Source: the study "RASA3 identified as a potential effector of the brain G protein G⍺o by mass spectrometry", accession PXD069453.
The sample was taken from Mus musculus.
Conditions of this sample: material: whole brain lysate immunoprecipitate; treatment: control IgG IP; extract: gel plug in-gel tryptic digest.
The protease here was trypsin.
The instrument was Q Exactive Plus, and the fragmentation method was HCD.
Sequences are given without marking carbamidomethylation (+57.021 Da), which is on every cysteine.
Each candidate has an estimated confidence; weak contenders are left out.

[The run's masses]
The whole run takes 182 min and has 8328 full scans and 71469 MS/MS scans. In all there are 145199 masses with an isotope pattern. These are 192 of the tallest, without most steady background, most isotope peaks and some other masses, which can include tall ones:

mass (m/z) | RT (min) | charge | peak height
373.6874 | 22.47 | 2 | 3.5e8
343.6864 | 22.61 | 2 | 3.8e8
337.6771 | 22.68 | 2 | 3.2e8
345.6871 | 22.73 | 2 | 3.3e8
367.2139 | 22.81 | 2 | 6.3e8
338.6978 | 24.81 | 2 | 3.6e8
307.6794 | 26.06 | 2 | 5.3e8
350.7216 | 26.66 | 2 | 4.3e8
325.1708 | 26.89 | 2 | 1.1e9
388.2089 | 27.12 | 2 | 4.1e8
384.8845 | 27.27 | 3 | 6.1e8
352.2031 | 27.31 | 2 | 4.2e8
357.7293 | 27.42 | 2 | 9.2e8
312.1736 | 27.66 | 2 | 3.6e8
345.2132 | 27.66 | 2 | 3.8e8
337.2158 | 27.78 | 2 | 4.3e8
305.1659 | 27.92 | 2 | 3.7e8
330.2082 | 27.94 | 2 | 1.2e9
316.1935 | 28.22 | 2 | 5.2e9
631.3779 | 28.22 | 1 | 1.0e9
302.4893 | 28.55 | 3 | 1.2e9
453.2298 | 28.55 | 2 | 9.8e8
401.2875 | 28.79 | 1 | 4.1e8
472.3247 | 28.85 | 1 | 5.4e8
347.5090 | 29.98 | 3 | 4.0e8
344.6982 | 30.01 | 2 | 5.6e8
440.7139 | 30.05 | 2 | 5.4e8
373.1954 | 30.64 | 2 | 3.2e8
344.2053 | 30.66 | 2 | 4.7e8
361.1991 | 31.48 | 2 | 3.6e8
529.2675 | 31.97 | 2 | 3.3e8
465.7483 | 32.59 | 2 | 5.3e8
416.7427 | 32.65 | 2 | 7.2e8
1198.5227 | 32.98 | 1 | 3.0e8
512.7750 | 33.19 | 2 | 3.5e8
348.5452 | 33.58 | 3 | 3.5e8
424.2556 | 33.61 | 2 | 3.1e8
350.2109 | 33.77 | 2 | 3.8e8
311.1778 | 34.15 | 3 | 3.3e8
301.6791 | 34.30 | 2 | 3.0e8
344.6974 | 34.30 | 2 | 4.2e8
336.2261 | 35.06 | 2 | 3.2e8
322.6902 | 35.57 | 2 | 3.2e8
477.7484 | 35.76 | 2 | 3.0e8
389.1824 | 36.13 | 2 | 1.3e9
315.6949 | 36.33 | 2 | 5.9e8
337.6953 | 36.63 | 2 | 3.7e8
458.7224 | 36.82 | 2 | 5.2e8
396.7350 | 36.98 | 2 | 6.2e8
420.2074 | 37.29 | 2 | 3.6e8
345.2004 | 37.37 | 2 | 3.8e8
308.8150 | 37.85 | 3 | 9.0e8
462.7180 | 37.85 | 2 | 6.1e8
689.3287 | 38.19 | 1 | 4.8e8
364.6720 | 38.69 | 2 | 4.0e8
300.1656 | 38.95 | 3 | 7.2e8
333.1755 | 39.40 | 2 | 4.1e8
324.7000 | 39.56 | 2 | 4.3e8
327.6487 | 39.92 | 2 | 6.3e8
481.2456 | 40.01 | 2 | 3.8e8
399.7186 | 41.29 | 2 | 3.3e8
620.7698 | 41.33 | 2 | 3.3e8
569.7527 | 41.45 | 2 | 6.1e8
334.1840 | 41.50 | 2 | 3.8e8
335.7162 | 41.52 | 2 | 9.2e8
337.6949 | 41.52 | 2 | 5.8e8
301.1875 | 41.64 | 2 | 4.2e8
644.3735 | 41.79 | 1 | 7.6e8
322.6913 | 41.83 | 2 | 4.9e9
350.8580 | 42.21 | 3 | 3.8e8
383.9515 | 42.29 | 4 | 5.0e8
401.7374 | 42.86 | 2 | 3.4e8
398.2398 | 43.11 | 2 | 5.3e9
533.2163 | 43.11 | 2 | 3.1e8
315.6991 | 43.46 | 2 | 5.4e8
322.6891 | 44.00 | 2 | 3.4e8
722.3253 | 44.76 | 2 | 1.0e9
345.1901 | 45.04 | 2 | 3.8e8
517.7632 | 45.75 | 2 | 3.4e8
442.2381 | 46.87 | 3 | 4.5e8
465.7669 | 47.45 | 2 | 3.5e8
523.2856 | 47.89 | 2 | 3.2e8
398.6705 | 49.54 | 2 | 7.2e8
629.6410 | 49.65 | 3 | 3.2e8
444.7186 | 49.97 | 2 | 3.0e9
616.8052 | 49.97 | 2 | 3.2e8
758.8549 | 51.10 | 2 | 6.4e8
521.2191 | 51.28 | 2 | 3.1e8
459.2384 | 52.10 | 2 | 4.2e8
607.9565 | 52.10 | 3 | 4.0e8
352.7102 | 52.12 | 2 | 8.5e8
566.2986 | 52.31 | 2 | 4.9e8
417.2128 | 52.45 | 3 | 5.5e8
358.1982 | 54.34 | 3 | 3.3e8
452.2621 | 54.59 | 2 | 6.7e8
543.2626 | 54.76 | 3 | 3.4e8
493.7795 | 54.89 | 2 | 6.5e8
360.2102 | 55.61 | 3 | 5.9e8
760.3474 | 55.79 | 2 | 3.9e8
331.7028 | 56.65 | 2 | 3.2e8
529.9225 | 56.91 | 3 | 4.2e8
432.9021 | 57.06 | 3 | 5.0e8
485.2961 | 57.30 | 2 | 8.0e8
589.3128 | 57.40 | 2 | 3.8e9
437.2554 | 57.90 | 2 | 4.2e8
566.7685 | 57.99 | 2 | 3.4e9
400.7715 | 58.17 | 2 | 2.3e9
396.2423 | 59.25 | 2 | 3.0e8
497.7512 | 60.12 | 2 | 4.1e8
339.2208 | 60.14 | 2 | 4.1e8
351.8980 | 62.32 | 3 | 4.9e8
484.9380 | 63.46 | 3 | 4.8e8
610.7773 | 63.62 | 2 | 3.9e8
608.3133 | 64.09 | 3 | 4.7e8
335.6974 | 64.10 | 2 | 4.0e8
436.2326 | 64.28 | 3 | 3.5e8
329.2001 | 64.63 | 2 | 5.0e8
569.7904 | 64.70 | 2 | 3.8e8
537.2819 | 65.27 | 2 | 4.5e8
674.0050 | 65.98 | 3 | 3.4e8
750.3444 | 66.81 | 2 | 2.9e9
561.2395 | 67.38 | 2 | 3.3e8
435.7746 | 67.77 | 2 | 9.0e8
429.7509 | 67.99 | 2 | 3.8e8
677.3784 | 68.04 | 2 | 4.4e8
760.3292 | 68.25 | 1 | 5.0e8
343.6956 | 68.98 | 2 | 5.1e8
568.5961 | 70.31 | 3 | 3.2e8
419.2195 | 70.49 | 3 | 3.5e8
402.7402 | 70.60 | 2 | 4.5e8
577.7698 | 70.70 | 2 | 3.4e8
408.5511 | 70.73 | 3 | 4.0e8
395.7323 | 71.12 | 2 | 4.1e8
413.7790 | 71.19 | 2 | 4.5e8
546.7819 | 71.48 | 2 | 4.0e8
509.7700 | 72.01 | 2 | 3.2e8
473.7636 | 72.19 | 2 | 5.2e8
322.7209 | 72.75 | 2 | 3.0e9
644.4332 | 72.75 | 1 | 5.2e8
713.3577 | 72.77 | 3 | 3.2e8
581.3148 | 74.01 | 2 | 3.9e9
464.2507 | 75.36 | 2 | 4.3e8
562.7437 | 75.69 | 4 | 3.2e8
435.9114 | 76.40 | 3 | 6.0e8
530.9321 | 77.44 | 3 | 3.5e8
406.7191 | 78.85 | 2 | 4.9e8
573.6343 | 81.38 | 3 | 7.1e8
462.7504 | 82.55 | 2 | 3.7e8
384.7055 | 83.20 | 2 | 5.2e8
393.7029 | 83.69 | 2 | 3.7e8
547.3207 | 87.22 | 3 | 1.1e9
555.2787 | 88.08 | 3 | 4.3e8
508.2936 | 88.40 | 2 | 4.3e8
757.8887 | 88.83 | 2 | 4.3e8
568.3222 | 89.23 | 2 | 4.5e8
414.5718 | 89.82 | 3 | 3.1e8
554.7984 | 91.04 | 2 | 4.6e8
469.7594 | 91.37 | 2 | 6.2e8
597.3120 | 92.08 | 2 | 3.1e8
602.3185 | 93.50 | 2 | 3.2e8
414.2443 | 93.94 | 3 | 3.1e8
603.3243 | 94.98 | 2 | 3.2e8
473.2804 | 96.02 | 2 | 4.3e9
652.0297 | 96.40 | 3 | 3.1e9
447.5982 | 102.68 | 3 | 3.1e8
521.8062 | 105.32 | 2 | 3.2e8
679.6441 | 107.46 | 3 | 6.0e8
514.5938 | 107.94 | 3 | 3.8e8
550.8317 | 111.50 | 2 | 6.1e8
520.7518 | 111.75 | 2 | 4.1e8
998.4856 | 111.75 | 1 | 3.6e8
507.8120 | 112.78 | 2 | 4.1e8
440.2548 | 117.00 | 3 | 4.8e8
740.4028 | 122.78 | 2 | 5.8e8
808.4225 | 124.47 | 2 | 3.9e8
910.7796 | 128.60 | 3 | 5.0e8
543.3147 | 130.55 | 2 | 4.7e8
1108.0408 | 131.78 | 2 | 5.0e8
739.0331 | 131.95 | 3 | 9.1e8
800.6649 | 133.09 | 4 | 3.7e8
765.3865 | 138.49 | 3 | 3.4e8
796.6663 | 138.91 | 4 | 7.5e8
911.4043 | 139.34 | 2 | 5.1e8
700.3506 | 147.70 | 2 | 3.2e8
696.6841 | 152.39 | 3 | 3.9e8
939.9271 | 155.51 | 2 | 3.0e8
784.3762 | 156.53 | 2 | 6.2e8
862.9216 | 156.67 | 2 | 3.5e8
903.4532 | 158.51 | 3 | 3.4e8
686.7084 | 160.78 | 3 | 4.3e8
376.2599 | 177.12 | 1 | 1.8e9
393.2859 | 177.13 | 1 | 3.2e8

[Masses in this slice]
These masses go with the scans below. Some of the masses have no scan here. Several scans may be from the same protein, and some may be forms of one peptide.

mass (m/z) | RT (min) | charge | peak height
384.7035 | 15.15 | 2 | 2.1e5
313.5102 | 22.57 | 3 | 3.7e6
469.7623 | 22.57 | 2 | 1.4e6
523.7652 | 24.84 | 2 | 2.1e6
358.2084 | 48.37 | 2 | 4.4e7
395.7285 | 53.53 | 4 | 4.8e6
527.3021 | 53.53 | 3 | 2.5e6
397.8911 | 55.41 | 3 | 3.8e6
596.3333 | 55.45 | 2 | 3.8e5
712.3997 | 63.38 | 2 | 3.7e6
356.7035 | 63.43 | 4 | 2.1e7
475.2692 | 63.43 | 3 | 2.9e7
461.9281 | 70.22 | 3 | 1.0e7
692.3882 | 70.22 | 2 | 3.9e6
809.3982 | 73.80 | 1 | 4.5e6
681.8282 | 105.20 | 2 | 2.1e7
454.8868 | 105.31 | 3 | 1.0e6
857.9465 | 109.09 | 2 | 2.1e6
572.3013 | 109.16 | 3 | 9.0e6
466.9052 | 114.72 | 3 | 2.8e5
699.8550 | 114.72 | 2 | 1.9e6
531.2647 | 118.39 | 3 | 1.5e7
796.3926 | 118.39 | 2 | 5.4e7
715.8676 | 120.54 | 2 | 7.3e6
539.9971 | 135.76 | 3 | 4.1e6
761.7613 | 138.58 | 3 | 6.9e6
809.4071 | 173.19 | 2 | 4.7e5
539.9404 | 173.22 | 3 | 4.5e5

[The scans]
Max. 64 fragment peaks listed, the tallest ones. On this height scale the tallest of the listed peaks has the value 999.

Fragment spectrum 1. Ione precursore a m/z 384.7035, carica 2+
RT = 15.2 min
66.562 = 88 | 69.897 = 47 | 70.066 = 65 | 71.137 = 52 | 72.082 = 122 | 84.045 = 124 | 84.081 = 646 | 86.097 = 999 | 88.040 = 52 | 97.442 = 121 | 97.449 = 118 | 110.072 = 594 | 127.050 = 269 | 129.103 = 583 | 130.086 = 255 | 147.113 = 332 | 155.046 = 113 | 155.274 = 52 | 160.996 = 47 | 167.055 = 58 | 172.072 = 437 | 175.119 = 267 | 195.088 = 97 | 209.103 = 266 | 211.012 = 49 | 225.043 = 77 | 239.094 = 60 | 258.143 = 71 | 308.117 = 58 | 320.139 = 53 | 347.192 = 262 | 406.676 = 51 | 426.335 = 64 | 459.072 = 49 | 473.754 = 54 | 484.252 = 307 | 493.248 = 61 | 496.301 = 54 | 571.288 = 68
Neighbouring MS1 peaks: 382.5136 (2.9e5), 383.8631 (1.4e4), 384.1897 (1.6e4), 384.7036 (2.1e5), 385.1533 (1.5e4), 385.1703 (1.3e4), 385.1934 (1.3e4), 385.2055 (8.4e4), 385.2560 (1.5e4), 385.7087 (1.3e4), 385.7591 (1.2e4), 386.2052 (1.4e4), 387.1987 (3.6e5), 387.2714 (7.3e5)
Proposed sequence: GNIHAEK (strong, 95%)
Source protein: Spectrin beta chain (Sptbn2, Q68FG2)
Annotation: 147.113: y1+, 347.192: y3+, 484.252: y4+, 172.072: b2+, 493.248: b5+, 129.103: y1-H2O+, 130.086: y1-NH3+, 258.143: y2-H2O+, 155.046: b2-NH3+, 209.103: int(HA), 84.045: imm(E-H2O), 84.081: imm(K-NH3), 86.097: imm(L/I), 110.072: imm(H)

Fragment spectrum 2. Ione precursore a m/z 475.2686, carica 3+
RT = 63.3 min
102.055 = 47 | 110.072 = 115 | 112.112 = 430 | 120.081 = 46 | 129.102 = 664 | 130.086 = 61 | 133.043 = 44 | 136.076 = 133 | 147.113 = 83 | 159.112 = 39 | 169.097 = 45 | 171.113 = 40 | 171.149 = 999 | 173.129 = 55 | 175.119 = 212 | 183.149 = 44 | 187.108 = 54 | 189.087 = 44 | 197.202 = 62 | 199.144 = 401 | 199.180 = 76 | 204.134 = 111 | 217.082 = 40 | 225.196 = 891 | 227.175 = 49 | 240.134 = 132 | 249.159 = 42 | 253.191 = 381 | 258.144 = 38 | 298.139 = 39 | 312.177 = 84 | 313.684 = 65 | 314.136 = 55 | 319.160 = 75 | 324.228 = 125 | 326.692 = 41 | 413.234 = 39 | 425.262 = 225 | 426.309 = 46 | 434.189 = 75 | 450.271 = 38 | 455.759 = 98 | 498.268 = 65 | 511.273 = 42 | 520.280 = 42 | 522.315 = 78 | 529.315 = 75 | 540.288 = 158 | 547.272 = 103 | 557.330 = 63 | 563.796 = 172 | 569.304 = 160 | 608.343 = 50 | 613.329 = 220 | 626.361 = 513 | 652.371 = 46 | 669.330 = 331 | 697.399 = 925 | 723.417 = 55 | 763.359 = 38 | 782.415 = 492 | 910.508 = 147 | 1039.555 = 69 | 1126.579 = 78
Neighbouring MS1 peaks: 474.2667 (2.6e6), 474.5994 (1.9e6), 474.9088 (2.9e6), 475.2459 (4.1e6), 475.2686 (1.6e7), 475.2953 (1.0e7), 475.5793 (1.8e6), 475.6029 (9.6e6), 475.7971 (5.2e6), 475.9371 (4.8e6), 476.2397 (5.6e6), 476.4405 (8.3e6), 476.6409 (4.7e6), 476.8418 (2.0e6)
Proposed sequence: VVVSEKLEDLHR (very strong, 99%)
Source protein: Spectrin beta chain (Sptbn2, Q68FG2)
Annotation: 175.119: y1+, 312.177: y2+, 425.262: y3+, 540.288: y4+, 669.330: y5+, 782.415: y6+, 910.508: y7+, 455.759: y7++, 1039.555: y8+, 520.280: y8++, 1126.579: y9+, 563.796: y9++, 613.329: y10++, 199.144: b2+, 511.273: y8-H2O++, 171.149: a2+, 102.055: imm(E), 110.072: imm(H)

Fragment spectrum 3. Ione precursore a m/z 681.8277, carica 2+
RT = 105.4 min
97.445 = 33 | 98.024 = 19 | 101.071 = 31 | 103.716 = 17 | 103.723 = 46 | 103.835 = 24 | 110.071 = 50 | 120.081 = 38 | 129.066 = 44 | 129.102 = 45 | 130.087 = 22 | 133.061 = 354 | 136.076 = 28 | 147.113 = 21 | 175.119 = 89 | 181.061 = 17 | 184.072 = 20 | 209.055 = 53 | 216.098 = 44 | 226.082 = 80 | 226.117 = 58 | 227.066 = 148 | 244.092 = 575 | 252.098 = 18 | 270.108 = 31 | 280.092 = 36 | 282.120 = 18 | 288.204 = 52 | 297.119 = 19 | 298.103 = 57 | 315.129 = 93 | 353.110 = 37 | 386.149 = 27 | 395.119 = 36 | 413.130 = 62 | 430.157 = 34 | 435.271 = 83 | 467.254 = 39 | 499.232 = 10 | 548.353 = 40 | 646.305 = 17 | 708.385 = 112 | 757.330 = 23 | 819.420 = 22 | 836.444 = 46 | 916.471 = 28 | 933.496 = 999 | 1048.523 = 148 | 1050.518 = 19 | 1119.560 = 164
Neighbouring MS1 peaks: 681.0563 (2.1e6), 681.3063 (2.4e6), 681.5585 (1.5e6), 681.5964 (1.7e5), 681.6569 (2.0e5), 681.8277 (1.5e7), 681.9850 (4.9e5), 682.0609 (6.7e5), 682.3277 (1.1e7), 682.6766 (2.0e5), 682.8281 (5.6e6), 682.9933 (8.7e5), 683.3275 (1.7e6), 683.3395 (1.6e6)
Proposed sequence: DQADPQCLFLR (very strong, 99%)
Source protein: Spectrin beta chain (Sptbn2, Q68FG2)
Annotation: 175.119: y1+, 288.204: y2+, 435.271: y3+, 548.353: y4+, 708.385: y5+, 836.444: y6+, 933.496: y7+, 467.254: y7++, 1048.523: y8+, 1119.560: y9+, 244.092: b2+, 315.129: b3+, 430.157: b4+, 819.420: y6-NH3+, 916.471: y7-NH3+, 226.082: b2-H2O+, 227.066: b2-NH3+, 297.119: b3-H2O+, 298.103: b3-NH3+, 413.130: b4-NH3+, 216.098: a2+, 226.117: int(PQ), 386.149: int(PQC), 499.232: int(PQCL), 646.305: int(PQCLF), 101.071: imm(Q), 120.081: imm(F)

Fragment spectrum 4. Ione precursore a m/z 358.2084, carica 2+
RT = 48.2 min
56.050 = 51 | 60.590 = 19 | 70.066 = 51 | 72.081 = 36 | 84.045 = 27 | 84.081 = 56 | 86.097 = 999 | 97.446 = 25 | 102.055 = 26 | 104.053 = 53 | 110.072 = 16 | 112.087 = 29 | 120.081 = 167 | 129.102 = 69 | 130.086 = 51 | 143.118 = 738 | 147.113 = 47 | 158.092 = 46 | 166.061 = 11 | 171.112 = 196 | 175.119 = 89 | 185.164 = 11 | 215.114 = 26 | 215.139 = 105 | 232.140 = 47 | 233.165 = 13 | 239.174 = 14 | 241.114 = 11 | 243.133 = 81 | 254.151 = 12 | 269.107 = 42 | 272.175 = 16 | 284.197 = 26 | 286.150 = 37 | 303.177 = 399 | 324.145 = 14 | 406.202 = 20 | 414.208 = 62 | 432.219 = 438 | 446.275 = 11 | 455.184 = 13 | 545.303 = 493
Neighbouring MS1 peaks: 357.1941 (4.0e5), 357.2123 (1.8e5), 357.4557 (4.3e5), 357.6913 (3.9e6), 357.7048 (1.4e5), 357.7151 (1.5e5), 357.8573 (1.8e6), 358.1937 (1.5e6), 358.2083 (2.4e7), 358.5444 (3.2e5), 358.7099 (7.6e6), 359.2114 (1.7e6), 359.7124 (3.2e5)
Proposed sequence: GLLEAGR (moderate, 80%)
Source protein: Spectrin beta chain (Sptbn2, Q68FG2), if the peptide is right
Annotation: 175.119: y1+, 232.140: y2+, 303.177: y3+, 432.219: y4+, 545.303: y5+, 171.112: b2+, 284.197: b3+, 158.092: y1-NH3+, 215.114: y2-NH3+, 286.150: y3-NH3+, 414.208: y4-H2O+, 143.118: a2+, 215.139: int(LE-CO), 243.133: int(LE), 84.045: imm(E-H2O), 86.097: imm(L/I), 102.055: imm(E), 112.087: imm(R-NH3)

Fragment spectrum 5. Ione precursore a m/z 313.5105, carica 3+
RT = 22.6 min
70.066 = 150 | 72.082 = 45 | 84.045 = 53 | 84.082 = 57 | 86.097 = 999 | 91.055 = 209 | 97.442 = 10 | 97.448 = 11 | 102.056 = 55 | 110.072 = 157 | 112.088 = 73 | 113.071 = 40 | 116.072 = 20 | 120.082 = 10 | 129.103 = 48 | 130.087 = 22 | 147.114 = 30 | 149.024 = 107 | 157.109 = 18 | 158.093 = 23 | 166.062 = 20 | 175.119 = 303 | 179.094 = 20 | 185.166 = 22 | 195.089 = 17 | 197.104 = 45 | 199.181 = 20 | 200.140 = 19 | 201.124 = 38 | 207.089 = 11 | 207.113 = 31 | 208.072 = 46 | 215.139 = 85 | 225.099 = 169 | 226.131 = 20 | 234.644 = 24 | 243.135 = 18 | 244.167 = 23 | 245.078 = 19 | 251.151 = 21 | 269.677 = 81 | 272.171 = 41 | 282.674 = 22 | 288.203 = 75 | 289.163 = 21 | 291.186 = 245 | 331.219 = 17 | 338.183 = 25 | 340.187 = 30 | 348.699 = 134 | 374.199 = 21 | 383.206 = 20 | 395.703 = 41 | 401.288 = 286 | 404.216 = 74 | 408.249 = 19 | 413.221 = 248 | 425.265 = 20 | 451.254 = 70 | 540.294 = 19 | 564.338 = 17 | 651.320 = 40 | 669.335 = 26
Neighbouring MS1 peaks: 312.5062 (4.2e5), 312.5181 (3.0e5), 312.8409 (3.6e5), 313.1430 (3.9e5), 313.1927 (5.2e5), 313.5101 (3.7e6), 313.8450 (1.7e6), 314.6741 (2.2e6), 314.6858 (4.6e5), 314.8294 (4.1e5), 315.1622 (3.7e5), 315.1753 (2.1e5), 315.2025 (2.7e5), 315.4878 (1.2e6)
Proposed sequence: LEDLHRR (very strong, 99%)
Source protein: Spectrin beta chain (Sptbn2, Q68FG2)
Annotation: 175.119: y1+, 331.219: y2+, 234.644: y3++, 291.186: y4++, 348.699: y5++, 413.221: y6++, 243.135: b2+, 157.109: y1-H2O+, 158.093: y1-NH3+, 451.254: y3-NH3+, 226.131: y3-NH3++, 564.338: y4-NH3+, 282.674: y4-NH3++, 340.187: y5-NH3++, 404.216: y6-H2O++, 215.139: a2+, 245.078: int(ED), 251.151: int(LH), 84.045: imm(E-H2O), 86.097: imm(L/I), 102.056: imm(E), 110.072: imm(H), 112.088: imm(R-NH3)

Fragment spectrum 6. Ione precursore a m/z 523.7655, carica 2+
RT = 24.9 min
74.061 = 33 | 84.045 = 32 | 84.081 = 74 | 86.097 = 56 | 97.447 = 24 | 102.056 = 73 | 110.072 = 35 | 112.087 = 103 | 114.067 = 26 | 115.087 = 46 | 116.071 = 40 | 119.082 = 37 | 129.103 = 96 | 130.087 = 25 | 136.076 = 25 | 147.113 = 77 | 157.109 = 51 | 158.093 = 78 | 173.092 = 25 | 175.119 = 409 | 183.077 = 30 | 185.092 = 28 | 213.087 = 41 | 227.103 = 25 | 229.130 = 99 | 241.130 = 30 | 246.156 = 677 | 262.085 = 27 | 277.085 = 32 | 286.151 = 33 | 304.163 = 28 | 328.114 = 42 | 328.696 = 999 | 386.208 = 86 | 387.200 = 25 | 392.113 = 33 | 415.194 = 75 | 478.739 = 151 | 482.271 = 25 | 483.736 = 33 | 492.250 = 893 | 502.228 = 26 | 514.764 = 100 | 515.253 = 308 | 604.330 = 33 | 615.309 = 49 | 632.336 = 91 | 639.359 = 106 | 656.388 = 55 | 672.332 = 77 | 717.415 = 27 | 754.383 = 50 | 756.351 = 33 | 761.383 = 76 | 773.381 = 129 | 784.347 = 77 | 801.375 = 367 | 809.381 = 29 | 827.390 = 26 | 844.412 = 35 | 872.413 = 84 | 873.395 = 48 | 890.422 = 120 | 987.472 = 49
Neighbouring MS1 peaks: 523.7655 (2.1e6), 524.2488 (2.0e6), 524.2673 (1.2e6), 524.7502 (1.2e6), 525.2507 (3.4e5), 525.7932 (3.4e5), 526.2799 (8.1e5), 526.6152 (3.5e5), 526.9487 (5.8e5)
Proposed sequence: REESLGEAR (very strong, 99%)
Source protein: Spectrin beta chain (Sptbn2, Q68FG2)
Annotation: 175.119: y1+, 246.156: y2+, 632.336: y6+, 761.383: y7+, 890.422: y8+, 286.151: b2+, 415.194: b3+, 502.228: b4+, 615.309: b5+, 672.332: b6+, 801.375: b7+, 872.413: b8+, 157.109: y1-H2O+, 158.093: y1-NH3+, 229.130: y2-NH3+, 873.395: y8-NH3+, 784.347: b7-NH3+, 387.200: a3+, 773.381: a7+, 844.412: a8+, 514.764: prec-H2O++, 515.253: prec-NH3++, 84.045: imm(E-H2O), 86.097: imm(L/I), 102.056: imm(E), 112.087: imm(R-NH3)

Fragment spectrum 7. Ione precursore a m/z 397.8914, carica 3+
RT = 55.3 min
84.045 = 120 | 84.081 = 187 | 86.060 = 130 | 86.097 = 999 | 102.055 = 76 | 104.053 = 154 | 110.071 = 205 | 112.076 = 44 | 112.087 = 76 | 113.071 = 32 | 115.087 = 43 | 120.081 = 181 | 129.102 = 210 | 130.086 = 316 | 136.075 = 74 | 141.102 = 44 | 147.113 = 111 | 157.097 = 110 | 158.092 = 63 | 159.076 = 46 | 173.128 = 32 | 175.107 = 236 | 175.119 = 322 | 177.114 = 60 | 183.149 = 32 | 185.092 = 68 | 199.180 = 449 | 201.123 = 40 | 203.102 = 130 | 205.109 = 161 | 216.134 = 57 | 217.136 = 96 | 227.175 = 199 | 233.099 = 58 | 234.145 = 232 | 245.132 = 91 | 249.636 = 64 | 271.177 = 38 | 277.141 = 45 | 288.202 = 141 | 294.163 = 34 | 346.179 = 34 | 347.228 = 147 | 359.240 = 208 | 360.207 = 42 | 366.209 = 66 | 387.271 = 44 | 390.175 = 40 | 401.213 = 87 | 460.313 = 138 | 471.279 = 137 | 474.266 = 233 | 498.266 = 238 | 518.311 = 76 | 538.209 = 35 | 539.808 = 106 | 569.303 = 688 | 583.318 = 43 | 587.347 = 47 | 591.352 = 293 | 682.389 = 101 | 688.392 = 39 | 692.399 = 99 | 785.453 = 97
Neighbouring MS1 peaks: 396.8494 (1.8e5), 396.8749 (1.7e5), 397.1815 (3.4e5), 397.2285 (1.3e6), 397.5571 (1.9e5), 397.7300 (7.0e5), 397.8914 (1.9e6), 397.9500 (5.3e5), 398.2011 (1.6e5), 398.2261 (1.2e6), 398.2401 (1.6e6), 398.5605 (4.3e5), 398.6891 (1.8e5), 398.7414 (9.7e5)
Proposed sequence: (+42.01)-AHRPTLDALR (strong, 85%)
Source protein: Spectrin beta chain (Sptbn2, Q68FG2)
Annotation: 175.119: y1+, 288.202: y2+, 359.240: y3+, 474.266: y4+, 587.347: y5+, 688.392: y6+, 785.453: y7+, 471.279: y8++, 539.808: y9++, 360.207: y9+++, 158.092: y1-NH3+, 271.177: y2-NH3+, 86.060: a1+, 86.097: imm(L/I), 110.071: imm(H), 112.087: imm(R-NH3)

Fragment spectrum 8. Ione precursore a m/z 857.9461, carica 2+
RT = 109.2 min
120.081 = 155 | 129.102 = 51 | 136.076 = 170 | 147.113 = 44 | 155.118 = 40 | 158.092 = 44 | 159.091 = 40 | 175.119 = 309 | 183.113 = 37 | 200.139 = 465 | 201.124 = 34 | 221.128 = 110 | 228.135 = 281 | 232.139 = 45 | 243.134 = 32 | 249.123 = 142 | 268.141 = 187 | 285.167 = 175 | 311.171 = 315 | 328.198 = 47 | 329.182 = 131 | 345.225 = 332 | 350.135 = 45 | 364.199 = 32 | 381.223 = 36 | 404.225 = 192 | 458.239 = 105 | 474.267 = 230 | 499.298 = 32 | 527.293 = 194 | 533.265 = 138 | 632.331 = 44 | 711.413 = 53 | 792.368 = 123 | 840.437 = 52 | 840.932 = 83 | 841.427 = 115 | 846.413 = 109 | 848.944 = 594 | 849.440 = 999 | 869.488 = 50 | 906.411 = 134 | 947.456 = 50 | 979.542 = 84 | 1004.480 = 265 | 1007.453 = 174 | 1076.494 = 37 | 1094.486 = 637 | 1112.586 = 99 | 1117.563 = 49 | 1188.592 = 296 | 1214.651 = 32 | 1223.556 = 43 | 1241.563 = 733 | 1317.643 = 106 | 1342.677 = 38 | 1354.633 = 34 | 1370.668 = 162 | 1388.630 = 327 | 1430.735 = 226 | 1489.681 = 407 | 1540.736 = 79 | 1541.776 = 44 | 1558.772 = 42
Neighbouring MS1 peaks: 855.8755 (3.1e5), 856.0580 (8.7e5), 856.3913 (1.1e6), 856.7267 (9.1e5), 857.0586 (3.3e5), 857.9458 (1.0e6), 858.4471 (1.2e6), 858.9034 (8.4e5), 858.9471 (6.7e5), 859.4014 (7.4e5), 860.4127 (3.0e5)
Proposed sequence: QRLEALGTGWEELGR (very strong, 99%)
Source protein: Spectrin beta chain (Sptbn2, Q68FG2)
Annotation: 175.119: y1+, 232.139: y2+, 345.225: y3+, 474.267: y4+, 846.413: y7+, 947.456: y8+, 1004.480: y9+, 1117.563: y10+, 1188.592: y11+, 1317.643: y12+, 1430.735: y13+, 285.167: b2+, 527.293: b4+, 711.413: b6+, 869.488: b8+, 1112.586: b10+, 1370.668: b12+, 158.092: y1-NH3+, 328.198: y3-NH3+, 268.141: b2-NH3+, 381.223: b3-NH3+, 499.298: a4+, 1342.677: a12+, 848.944: prec-H2O++, 849.440: prec-NH3++, 243.134: int(LE), 159.091: imm(W)
Further peaks fit a co-eluting peptide: NITFFSTNCVEGTAR [z=2] - 228.135: b2+, 329.182: b3+, 404.225: y4+, 533.265: y5+, 792.368: y7+, 906.411: y8+, 1007.453: y9+, 1094.486: y10+, 1241.563: y11+, 1388.630: y12+, 1489.681: y13+

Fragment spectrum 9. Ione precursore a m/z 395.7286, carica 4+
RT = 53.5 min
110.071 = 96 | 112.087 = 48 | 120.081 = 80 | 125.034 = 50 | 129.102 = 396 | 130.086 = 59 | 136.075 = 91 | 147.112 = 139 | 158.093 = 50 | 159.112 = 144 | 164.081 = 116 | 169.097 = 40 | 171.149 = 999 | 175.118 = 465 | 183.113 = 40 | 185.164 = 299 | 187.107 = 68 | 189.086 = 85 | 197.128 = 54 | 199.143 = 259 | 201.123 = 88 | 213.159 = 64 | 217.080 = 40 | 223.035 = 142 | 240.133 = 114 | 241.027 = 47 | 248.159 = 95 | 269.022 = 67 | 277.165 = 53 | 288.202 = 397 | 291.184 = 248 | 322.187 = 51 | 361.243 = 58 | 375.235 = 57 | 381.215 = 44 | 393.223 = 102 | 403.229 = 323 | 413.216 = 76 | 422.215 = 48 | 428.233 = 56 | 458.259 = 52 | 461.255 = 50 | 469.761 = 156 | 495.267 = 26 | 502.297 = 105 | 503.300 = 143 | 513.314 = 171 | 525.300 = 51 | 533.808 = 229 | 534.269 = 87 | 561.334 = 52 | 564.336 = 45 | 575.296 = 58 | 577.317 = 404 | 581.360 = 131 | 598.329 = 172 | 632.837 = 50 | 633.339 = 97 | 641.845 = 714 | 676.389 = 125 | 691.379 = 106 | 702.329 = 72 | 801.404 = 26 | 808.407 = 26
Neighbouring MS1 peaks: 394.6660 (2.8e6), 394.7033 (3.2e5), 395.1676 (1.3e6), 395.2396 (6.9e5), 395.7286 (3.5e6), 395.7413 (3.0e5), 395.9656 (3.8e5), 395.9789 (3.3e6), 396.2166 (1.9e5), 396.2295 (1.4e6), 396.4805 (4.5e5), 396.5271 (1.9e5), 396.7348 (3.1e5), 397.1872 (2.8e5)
Compared with scan 2, the neutral mass is about 156.10 Da heavier. Recurring here: that scan's b2+ and y1+. Shifted by that mass, divided by the ion's charge: that scan's y3+ to 581.360 (y4+ here), y7++ to 533.808 (y8++ here), y8++ to 598.329 (y9++ here), y9++ to 641.845 (y10++ here), y10++ to 691.379 (y11++ here).
Proposed sequence: VVVSEKLEDLHRR (very strong, 99%)
Source protein: Spectrin beta chain (Sptbn2, Q68FG2)
Annotation: 175.118: y1+, 581.360: y4+, 291.184: y4++, 413.216: y6++, 469.761: y7++, 533.808: y8++, 598.329: y9++, 641.845: y10++, 428.233: y10+++, 691.379: y11++, 461.255: y11+++, 199.143: b2+, 158.093: y1-NH3+, 564.336: y4-NH3+, 808.407: y6-NH3+, 632.837: y10-H2O++, 171.149: a2+, 159.112: int(VS-CO), 169.097: int(VS-H2O), 187.107: int(VS), 189.086: int(SE-CO), 217.080: int(SE), 458.259: int(SEKL), 110.071: imm(H), 112.087: imm(R-NH3)

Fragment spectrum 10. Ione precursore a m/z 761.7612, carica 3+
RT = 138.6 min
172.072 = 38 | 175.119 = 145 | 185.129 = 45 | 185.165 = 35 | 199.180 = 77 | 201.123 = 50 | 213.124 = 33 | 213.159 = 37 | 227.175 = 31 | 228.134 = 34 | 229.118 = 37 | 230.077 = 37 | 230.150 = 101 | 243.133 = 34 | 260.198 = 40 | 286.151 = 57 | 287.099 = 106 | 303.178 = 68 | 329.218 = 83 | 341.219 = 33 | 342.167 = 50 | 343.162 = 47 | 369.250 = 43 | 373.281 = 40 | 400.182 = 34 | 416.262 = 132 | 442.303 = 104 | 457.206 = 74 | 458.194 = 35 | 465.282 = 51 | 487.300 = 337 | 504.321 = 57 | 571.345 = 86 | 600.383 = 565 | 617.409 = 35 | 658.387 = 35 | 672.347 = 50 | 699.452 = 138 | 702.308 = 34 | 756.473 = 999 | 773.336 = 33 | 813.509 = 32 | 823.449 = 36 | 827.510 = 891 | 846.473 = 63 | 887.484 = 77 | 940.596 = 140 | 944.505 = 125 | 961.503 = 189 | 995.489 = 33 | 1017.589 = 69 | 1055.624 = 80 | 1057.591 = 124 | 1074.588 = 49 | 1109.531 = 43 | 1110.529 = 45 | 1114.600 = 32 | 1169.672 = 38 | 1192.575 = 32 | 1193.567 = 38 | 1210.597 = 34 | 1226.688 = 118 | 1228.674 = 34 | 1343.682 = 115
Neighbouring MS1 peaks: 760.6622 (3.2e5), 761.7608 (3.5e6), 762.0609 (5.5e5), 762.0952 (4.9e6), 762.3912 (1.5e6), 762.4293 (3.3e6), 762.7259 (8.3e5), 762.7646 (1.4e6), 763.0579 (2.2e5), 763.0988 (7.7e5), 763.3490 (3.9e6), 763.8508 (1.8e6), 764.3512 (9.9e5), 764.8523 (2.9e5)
Proposed sequence: TKVIESTQGLGNDLAGVLALQR (very strong, 99%)
Source protein: Spectrin beta chain (Sptbn2, Q68FG2)
Annotation: 175.119: y1+, 303.178: y2+, 416.262: y3+, 487.300: y4+, 600.383: y5+, 699.452: y6+, 756.473: y7+, 827.510: y8+, 940.596: y9+, 1055.624: y10+, 1169.672: y11+, 1226.688: y12+, 230.150: b2+, 329.218: b3+, 442.303: b4+, 571.345: b5+, 887.484: b8+, 944.505: b9+, 1057.591: b10+, 1343.682: b13+, 672.347: b13++, 286.151: y2-NH3+, 213.124: b2-NH3+, 172.072: int(GN), 185.129: int(LA), 185.165: int(VI-CO), 201.123: int(DL-CO), 213.159: int(VI), 228.134: int(GLG), 229.118: int(DL), 230.077: int(ND), 243.133: int(IE), 287.099: int(GND), 341.219: int(LAGV), 343.162: int(NDL), 400.182: int(LGND)

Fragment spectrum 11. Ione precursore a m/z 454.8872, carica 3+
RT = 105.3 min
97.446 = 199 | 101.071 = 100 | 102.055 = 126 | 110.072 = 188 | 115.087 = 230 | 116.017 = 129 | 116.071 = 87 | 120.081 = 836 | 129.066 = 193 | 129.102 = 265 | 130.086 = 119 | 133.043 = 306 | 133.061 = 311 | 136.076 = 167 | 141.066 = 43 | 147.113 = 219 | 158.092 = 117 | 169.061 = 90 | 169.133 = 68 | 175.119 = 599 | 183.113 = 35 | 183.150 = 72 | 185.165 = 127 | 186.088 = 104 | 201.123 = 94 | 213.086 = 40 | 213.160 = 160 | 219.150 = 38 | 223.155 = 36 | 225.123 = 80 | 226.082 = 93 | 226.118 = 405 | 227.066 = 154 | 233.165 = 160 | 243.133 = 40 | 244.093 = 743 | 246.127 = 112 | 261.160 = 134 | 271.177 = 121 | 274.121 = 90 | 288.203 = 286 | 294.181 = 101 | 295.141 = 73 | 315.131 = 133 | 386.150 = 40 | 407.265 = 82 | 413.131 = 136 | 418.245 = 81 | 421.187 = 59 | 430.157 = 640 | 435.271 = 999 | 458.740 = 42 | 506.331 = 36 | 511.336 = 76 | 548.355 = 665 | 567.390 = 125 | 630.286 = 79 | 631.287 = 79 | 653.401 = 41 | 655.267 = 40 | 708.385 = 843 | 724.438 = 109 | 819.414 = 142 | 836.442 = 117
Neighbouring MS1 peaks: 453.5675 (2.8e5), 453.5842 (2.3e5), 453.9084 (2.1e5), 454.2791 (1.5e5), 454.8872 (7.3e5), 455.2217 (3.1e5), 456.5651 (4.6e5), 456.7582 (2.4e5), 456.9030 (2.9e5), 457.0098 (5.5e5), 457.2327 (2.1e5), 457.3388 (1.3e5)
Same neutral mass as scan 3, at another charge and at about the same time. Recurring here: scan 3's b3+, b4+, y1+, y2+, y3+, y4+, y5+ and y6+.
Proposed sequence: DQADPQCLFLR (very strong, 99%)
Source protein: Spectrin beta chain (Sptbn2, Q68FG2)
Annotation: 175.119: y1+, 288.203: y2+, 435.271: y3+, 548.355: y4+, 708.385: y5+, 836.442: y6+, 244.093: b2+, 315.131: b3+, 430.157: b4+, 655.267: b6+, 158.092: y1-NH3+, 271.177: y2-NH3+, 418.245: y3-NH3+, 819.414: y6-NH3+, 458.740: y7-NH3++, 226.082: b2-H2O+, 227.066: b2-NH3+, 413.131: b4-NH3+, 213.086: int(DP), 226.118: int(PQ), 233.165: int(LF-CO), 246.127: int(CL-CO), 261.160: int(LF), 274.121: int(CL), 386.150: int(PQC), 421.187: int(CLF), 101.071: imm(Q), 120.081: imm(F), 133.043: imm(C(cam))

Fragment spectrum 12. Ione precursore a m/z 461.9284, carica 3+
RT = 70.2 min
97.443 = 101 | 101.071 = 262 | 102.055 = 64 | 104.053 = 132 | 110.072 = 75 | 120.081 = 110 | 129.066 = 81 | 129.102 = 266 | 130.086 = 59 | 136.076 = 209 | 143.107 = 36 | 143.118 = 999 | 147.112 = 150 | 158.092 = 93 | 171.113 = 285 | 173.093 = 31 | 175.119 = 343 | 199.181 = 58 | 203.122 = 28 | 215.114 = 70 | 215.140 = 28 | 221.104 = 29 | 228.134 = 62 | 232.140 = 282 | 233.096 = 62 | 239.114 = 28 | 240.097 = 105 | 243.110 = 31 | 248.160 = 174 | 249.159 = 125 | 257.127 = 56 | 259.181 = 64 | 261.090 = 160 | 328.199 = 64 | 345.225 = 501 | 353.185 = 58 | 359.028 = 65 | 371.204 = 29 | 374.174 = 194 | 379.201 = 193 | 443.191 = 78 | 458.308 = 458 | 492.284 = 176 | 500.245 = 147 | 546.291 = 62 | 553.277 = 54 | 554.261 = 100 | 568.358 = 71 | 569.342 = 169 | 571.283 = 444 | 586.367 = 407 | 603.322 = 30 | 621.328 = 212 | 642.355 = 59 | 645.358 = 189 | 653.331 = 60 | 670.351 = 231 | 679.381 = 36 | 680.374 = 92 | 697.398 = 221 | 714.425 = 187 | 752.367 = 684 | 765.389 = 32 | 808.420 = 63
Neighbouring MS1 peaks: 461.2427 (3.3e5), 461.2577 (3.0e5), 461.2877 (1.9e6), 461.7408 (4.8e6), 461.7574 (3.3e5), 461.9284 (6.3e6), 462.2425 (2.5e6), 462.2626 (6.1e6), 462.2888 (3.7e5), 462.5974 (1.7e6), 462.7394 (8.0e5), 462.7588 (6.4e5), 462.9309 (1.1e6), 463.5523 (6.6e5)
Proposed sequence: KNQEAVQQLLGR (very strong, 99%)
Source protein: Spectrin beta chain (Sptbn2, Q68FG2)
Annotation: 175.119: y1+, 232.140: y2+, 345.225: y3+, 458.308: y4+, 586.367: y5+, 714.425: y6+, 371.204: b3+, 500.245: b4+, 571.283: b5+, 670.351: b6+, 158.092: y1-NH3+, 215.114: y2-NH3+, 328.199: y3-NH3+, 569.342: y5-NH3+, 697.398: y6-NH3+, 553.277: b5-H2O+, 554.261: b5-NH3+, 653.331: b6-NH3+, 642.355: a6+, 443.191: int(NQEA), 101.071: imm(Q), 102.055: imm(E)
Further peaks fit a co-eluting peptide: AVMEIMTK [z=2] - 147.112: y1+, 171.113: b2+, 248.160: y2+, 379.201: y3+, 492.284: y4+, 621.328: y5+, 752.367: y6+

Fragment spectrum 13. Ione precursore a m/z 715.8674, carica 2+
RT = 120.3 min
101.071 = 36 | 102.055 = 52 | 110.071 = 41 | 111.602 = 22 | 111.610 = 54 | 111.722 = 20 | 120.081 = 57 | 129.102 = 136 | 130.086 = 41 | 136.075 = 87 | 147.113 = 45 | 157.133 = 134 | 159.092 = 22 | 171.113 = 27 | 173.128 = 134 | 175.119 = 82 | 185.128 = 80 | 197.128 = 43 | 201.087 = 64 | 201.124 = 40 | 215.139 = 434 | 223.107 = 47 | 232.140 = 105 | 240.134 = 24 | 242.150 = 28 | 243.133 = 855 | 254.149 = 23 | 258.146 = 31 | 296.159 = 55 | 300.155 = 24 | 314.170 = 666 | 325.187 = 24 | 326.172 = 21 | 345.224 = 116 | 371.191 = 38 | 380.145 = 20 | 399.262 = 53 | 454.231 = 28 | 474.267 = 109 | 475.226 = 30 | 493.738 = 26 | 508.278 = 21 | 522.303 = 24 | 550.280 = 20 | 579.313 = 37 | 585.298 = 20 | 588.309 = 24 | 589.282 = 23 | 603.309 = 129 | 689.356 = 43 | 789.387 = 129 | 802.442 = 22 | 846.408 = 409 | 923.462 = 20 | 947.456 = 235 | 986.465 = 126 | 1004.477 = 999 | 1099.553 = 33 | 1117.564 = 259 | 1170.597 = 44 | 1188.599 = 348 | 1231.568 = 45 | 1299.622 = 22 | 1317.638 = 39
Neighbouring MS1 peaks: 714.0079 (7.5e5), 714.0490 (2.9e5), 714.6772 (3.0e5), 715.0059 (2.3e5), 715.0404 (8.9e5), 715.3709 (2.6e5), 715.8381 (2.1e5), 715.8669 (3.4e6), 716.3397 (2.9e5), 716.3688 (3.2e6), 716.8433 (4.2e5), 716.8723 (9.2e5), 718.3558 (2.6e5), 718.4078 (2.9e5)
Relative to scan 8, the neutral mass is about 284.16 Da lighter. Shared peaks include scan 8's y3+, y4+, y7+, y8+, y9+, y10+, y11+ and y12+. Moved by the same mass: scan 8's b4+ to 243.133 (b2+ here).
Proposed sequence: LEALGTGWEELGR (very strong, 99%)
Source protein: Spectrin beta chain (Sptbn2, Q68FG2)
Annotation: 175.119: y1+, 232.140: y2+, 345.224: y3+, 474.267: y4+, 603.309: y5+, 789.387: y6+, 846.408: y7+, 947.456: y8+, 1004.477: y9+, 1117.564: y10+, 1188.599: y11+, 1317.638: y12+, 243.133: b2+, 314.170: b3+, 585.298: y5-H2O+, 986.465: y9-H2O+, 493.738: y9-H2O++, 1099.553: y10-H2O+, 550.280: y10-H2O++, 1170.597: y11-H2O+, 1299.622: y12-H2O+, 296.159: b3-H2O+, 215.139: a2+, 157.133: int(AL-CO), 171.113: int(LG), 185.128: int(AL), 201.087: int(EA), 242.150: int(ALG), 300.155: int(ELG), 371.191: int(EALG), 102.055: imm(E), 159.092: imm(W)

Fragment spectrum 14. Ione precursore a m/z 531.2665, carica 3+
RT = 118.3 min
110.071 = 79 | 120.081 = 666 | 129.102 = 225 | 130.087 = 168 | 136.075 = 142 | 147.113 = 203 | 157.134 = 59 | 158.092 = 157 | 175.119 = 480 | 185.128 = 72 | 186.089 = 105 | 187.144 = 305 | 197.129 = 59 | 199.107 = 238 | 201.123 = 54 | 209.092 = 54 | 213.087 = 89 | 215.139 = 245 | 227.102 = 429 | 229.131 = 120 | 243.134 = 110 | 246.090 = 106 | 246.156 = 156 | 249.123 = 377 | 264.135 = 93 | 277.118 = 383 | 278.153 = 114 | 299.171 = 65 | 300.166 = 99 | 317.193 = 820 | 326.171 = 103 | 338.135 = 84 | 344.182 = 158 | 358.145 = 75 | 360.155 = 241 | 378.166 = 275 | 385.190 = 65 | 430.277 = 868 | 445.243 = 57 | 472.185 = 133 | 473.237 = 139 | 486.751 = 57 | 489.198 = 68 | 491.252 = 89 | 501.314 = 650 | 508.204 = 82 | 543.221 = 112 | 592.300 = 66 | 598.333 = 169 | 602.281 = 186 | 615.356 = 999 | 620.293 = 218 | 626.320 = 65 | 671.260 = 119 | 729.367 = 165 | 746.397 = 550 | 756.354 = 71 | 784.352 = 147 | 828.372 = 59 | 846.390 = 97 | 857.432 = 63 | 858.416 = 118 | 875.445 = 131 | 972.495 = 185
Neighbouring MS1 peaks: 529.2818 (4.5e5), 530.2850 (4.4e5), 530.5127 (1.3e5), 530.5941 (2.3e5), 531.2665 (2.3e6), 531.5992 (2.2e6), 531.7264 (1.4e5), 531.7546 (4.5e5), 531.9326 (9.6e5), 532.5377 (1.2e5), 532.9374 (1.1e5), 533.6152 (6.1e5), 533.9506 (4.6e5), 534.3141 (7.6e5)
Proposed sequence: FETLEPEMNALAAR (very strong, 99%)
Source protein: Spectrin beta chain (Sptbn2, Q68FG2)
Annotation: 175.119: y1+, 246.156: y2+, 317.193: y3+, 430.277: y4+, 501.314: y5+, 615.356: y6+, 746.397: y7+, 875.445: y8+, 972.495: y9+, 486.751: y9++, 277.118: b2+, 378.166: b3+, 491.252: b4+, 620.293: b5+, 846.390: b7+, 158.092: y1-NH3+, 229.131: y2-NH3+, 300.166: y3-NH3+, 598.333: y6-NH3+, 729.367: y7-NH3+, 857.432: y8-H2O+, 858.416: y8-NH3+, 360.155: b3-H2O+, 473.237: b4-H2O+, 602.281: b5-H2O+, 828.372: b7-H2O+, 249.123: a2+, 592.300: a5+, 157.134: int(AL-CO), 185.128: int(AL), 186.089: int(NA), 187.144: int(TL-CO), 197.129: int(TL-H2O), 199.107: int(EP-CO), 209.092: int(EP-H2O), 215.139: int(TL), 227.102: int(EP), 243.134: int(LE), 246.090: int(MN), 299.171: int(NAL), 326.171: int(ETL-H2O), 344.182: int(ETL), 358.145: int(PEM), 472.185: int(PEMN), 543.221: int(PEMNA), 120.081: imm(F)

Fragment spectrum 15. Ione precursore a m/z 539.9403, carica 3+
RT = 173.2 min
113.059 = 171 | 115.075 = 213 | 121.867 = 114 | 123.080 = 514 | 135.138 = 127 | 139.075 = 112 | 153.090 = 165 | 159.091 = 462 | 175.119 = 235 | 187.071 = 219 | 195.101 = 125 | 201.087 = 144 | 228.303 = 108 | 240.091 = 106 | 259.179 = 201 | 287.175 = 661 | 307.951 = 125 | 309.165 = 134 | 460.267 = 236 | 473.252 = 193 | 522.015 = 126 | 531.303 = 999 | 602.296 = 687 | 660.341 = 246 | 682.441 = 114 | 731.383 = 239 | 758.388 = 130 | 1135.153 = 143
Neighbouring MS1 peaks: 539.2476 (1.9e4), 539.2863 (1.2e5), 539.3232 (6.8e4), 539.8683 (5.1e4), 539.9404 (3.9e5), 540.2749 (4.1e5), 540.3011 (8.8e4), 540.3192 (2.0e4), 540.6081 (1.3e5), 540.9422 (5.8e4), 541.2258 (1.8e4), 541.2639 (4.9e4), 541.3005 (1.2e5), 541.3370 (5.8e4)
Proposed sequence: (+26.02)-FLWEVGEAEAWVR (strong, 90%)
Source protein: Spectrin beta chain (Sptbn2, Q68FG2)
Annotation: 175.119: y1+, 460.267: y3+, 531.303: y4+, 660.341: y5+, 731.383: y6+, 287.175: b2+, 473.252: b3+, 602.296: b4+, 758.388: b6+, 259.179: a2+, 187.071: int(GE), 201.087: int(EA), 159.091: imm(W)

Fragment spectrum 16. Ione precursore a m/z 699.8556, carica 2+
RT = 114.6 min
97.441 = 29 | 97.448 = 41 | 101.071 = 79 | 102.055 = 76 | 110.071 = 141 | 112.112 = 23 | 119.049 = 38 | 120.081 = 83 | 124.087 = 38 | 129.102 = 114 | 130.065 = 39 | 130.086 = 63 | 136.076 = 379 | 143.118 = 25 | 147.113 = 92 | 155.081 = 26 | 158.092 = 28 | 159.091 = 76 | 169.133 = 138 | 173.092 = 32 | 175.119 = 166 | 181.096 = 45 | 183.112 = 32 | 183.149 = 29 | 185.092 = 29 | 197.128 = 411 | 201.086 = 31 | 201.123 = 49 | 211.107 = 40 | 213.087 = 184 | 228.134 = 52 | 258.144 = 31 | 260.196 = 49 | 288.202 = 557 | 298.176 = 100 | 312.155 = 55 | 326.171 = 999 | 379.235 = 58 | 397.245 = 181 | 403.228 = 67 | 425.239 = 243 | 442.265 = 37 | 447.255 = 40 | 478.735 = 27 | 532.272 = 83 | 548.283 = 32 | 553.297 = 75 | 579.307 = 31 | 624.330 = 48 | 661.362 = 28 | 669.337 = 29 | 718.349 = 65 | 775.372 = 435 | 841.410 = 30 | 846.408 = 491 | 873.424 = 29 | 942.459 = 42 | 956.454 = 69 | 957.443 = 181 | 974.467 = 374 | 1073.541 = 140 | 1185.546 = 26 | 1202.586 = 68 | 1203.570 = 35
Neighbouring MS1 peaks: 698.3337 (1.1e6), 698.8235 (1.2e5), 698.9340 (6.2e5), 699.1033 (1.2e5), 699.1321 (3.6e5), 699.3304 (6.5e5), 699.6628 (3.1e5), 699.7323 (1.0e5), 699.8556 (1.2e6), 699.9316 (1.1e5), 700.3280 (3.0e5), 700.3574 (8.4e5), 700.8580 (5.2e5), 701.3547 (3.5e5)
Proposed sequence: (+26.02)-LGEVQAGWEDLR (strong, 85%)
Source protein: Spectrin beta chain (Sptbn2, Q68FG2)
Annotation: 175.119: y1+, 288.202: y2+, 403.228: y3+, 532.272: y4+, 718.349: y5+, 775.372: y6+, 846.408: y7+, 974.467: y8+, 1073.541: y9+, 1202.586: y10+, 197.128: b2+, 326.171: b3+, 425.239: b4+, 553.297: b5+, 624.330: b6+, 158.092: y1-NH3+, 956.454: y8-H2O+, 957.443: y8-NH3+, 478.735: y8-H2O++, 1185.546: y10-NH3+, 112.112: a1+, 169.133: a2+, 298.176: a3+, 397.245: a4+, 228.134: int(VQ), 101.071: imm(Q), 102.055: imm(E), 159.091: imm(W)

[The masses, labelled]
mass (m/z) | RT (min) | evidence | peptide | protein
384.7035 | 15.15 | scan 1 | GNIHAEK | Sptbn2
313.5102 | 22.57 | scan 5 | LEDLHRR | Sptbn2
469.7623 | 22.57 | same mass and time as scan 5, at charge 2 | LEDLHRR | Sptbn2
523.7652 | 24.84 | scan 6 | REESLGEAR | Sptbn2
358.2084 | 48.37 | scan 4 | GLLEAGR (uncertain) | Sptbn2, if the peptide is right
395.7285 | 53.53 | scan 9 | VVVSEKLEDLHRR | Sptbn2
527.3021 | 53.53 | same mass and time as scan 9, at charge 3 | VVVSEKLEDLHRR | Sptbn2
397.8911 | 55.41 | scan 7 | (+42.01)-AHRPTLDALR | Sptbn2
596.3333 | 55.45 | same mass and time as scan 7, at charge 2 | (+42.01)-AHRPTLDALR | Sptbn2
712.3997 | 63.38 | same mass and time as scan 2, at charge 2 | VVVSEKLEDLHR | Sptbn2
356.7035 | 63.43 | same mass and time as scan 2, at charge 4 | VVVSEKLEDLHR | Sptbn2
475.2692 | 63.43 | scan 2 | VVVSEKLEDLHR | Sptbn2
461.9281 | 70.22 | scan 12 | KNQEAVQQLLGR | Sptbn2
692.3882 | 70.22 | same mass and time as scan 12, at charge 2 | KNQEAVQQLLGR | Sptbn2
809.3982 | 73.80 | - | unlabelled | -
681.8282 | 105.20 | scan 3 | DQADPQCLFLR | Sptbn2
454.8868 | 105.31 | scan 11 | DQADPQCLFLR | Sptbn2
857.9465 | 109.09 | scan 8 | QRLEALGTGWEELGR | Sptbn2
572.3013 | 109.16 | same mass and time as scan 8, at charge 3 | QRLEALGTGWEELGR | Sptbn2
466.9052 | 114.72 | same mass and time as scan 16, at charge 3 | (+26.02)-LGEVQAGWEDLR | Sptbn2
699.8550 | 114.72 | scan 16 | (+26.02)-LGEVQAGWEDLR | Sptbn2
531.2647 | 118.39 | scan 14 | FETLEPEMNALAAR | Sptbn2
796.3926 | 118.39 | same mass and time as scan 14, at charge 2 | FETLEPEMNALAAR | Sptbn2
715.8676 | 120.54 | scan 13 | LEALGTGWEELGR | Sptbn2
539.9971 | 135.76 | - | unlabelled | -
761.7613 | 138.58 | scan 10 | TKVIESTQGLGNDLAGVLALQR | Sptbn2
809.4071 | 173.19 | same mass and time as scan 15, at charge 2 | (+26.02)-FLWEVGEAEAWVR | Sptbn2
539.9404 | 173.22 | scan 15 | (+26.02)-FLWEVGEAEAWVR | Sptbn2

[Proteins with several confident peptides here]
- Scans 1, 2, 3, 5, 6, 7, 8, 9, 10, 11, 12, 13, 14, 15 and 16: 14 peptides of Spectrin beta chain (Sptbn2, Q68FG2). These scans cover residues 646-658, 798-807, 894-907, 978-999, 1040-1051, 1057-1065, 1134-1159, 1242-1248, 1262-1273 and 1352-1364 of its 2388 residues. Scan 4 may belong here too.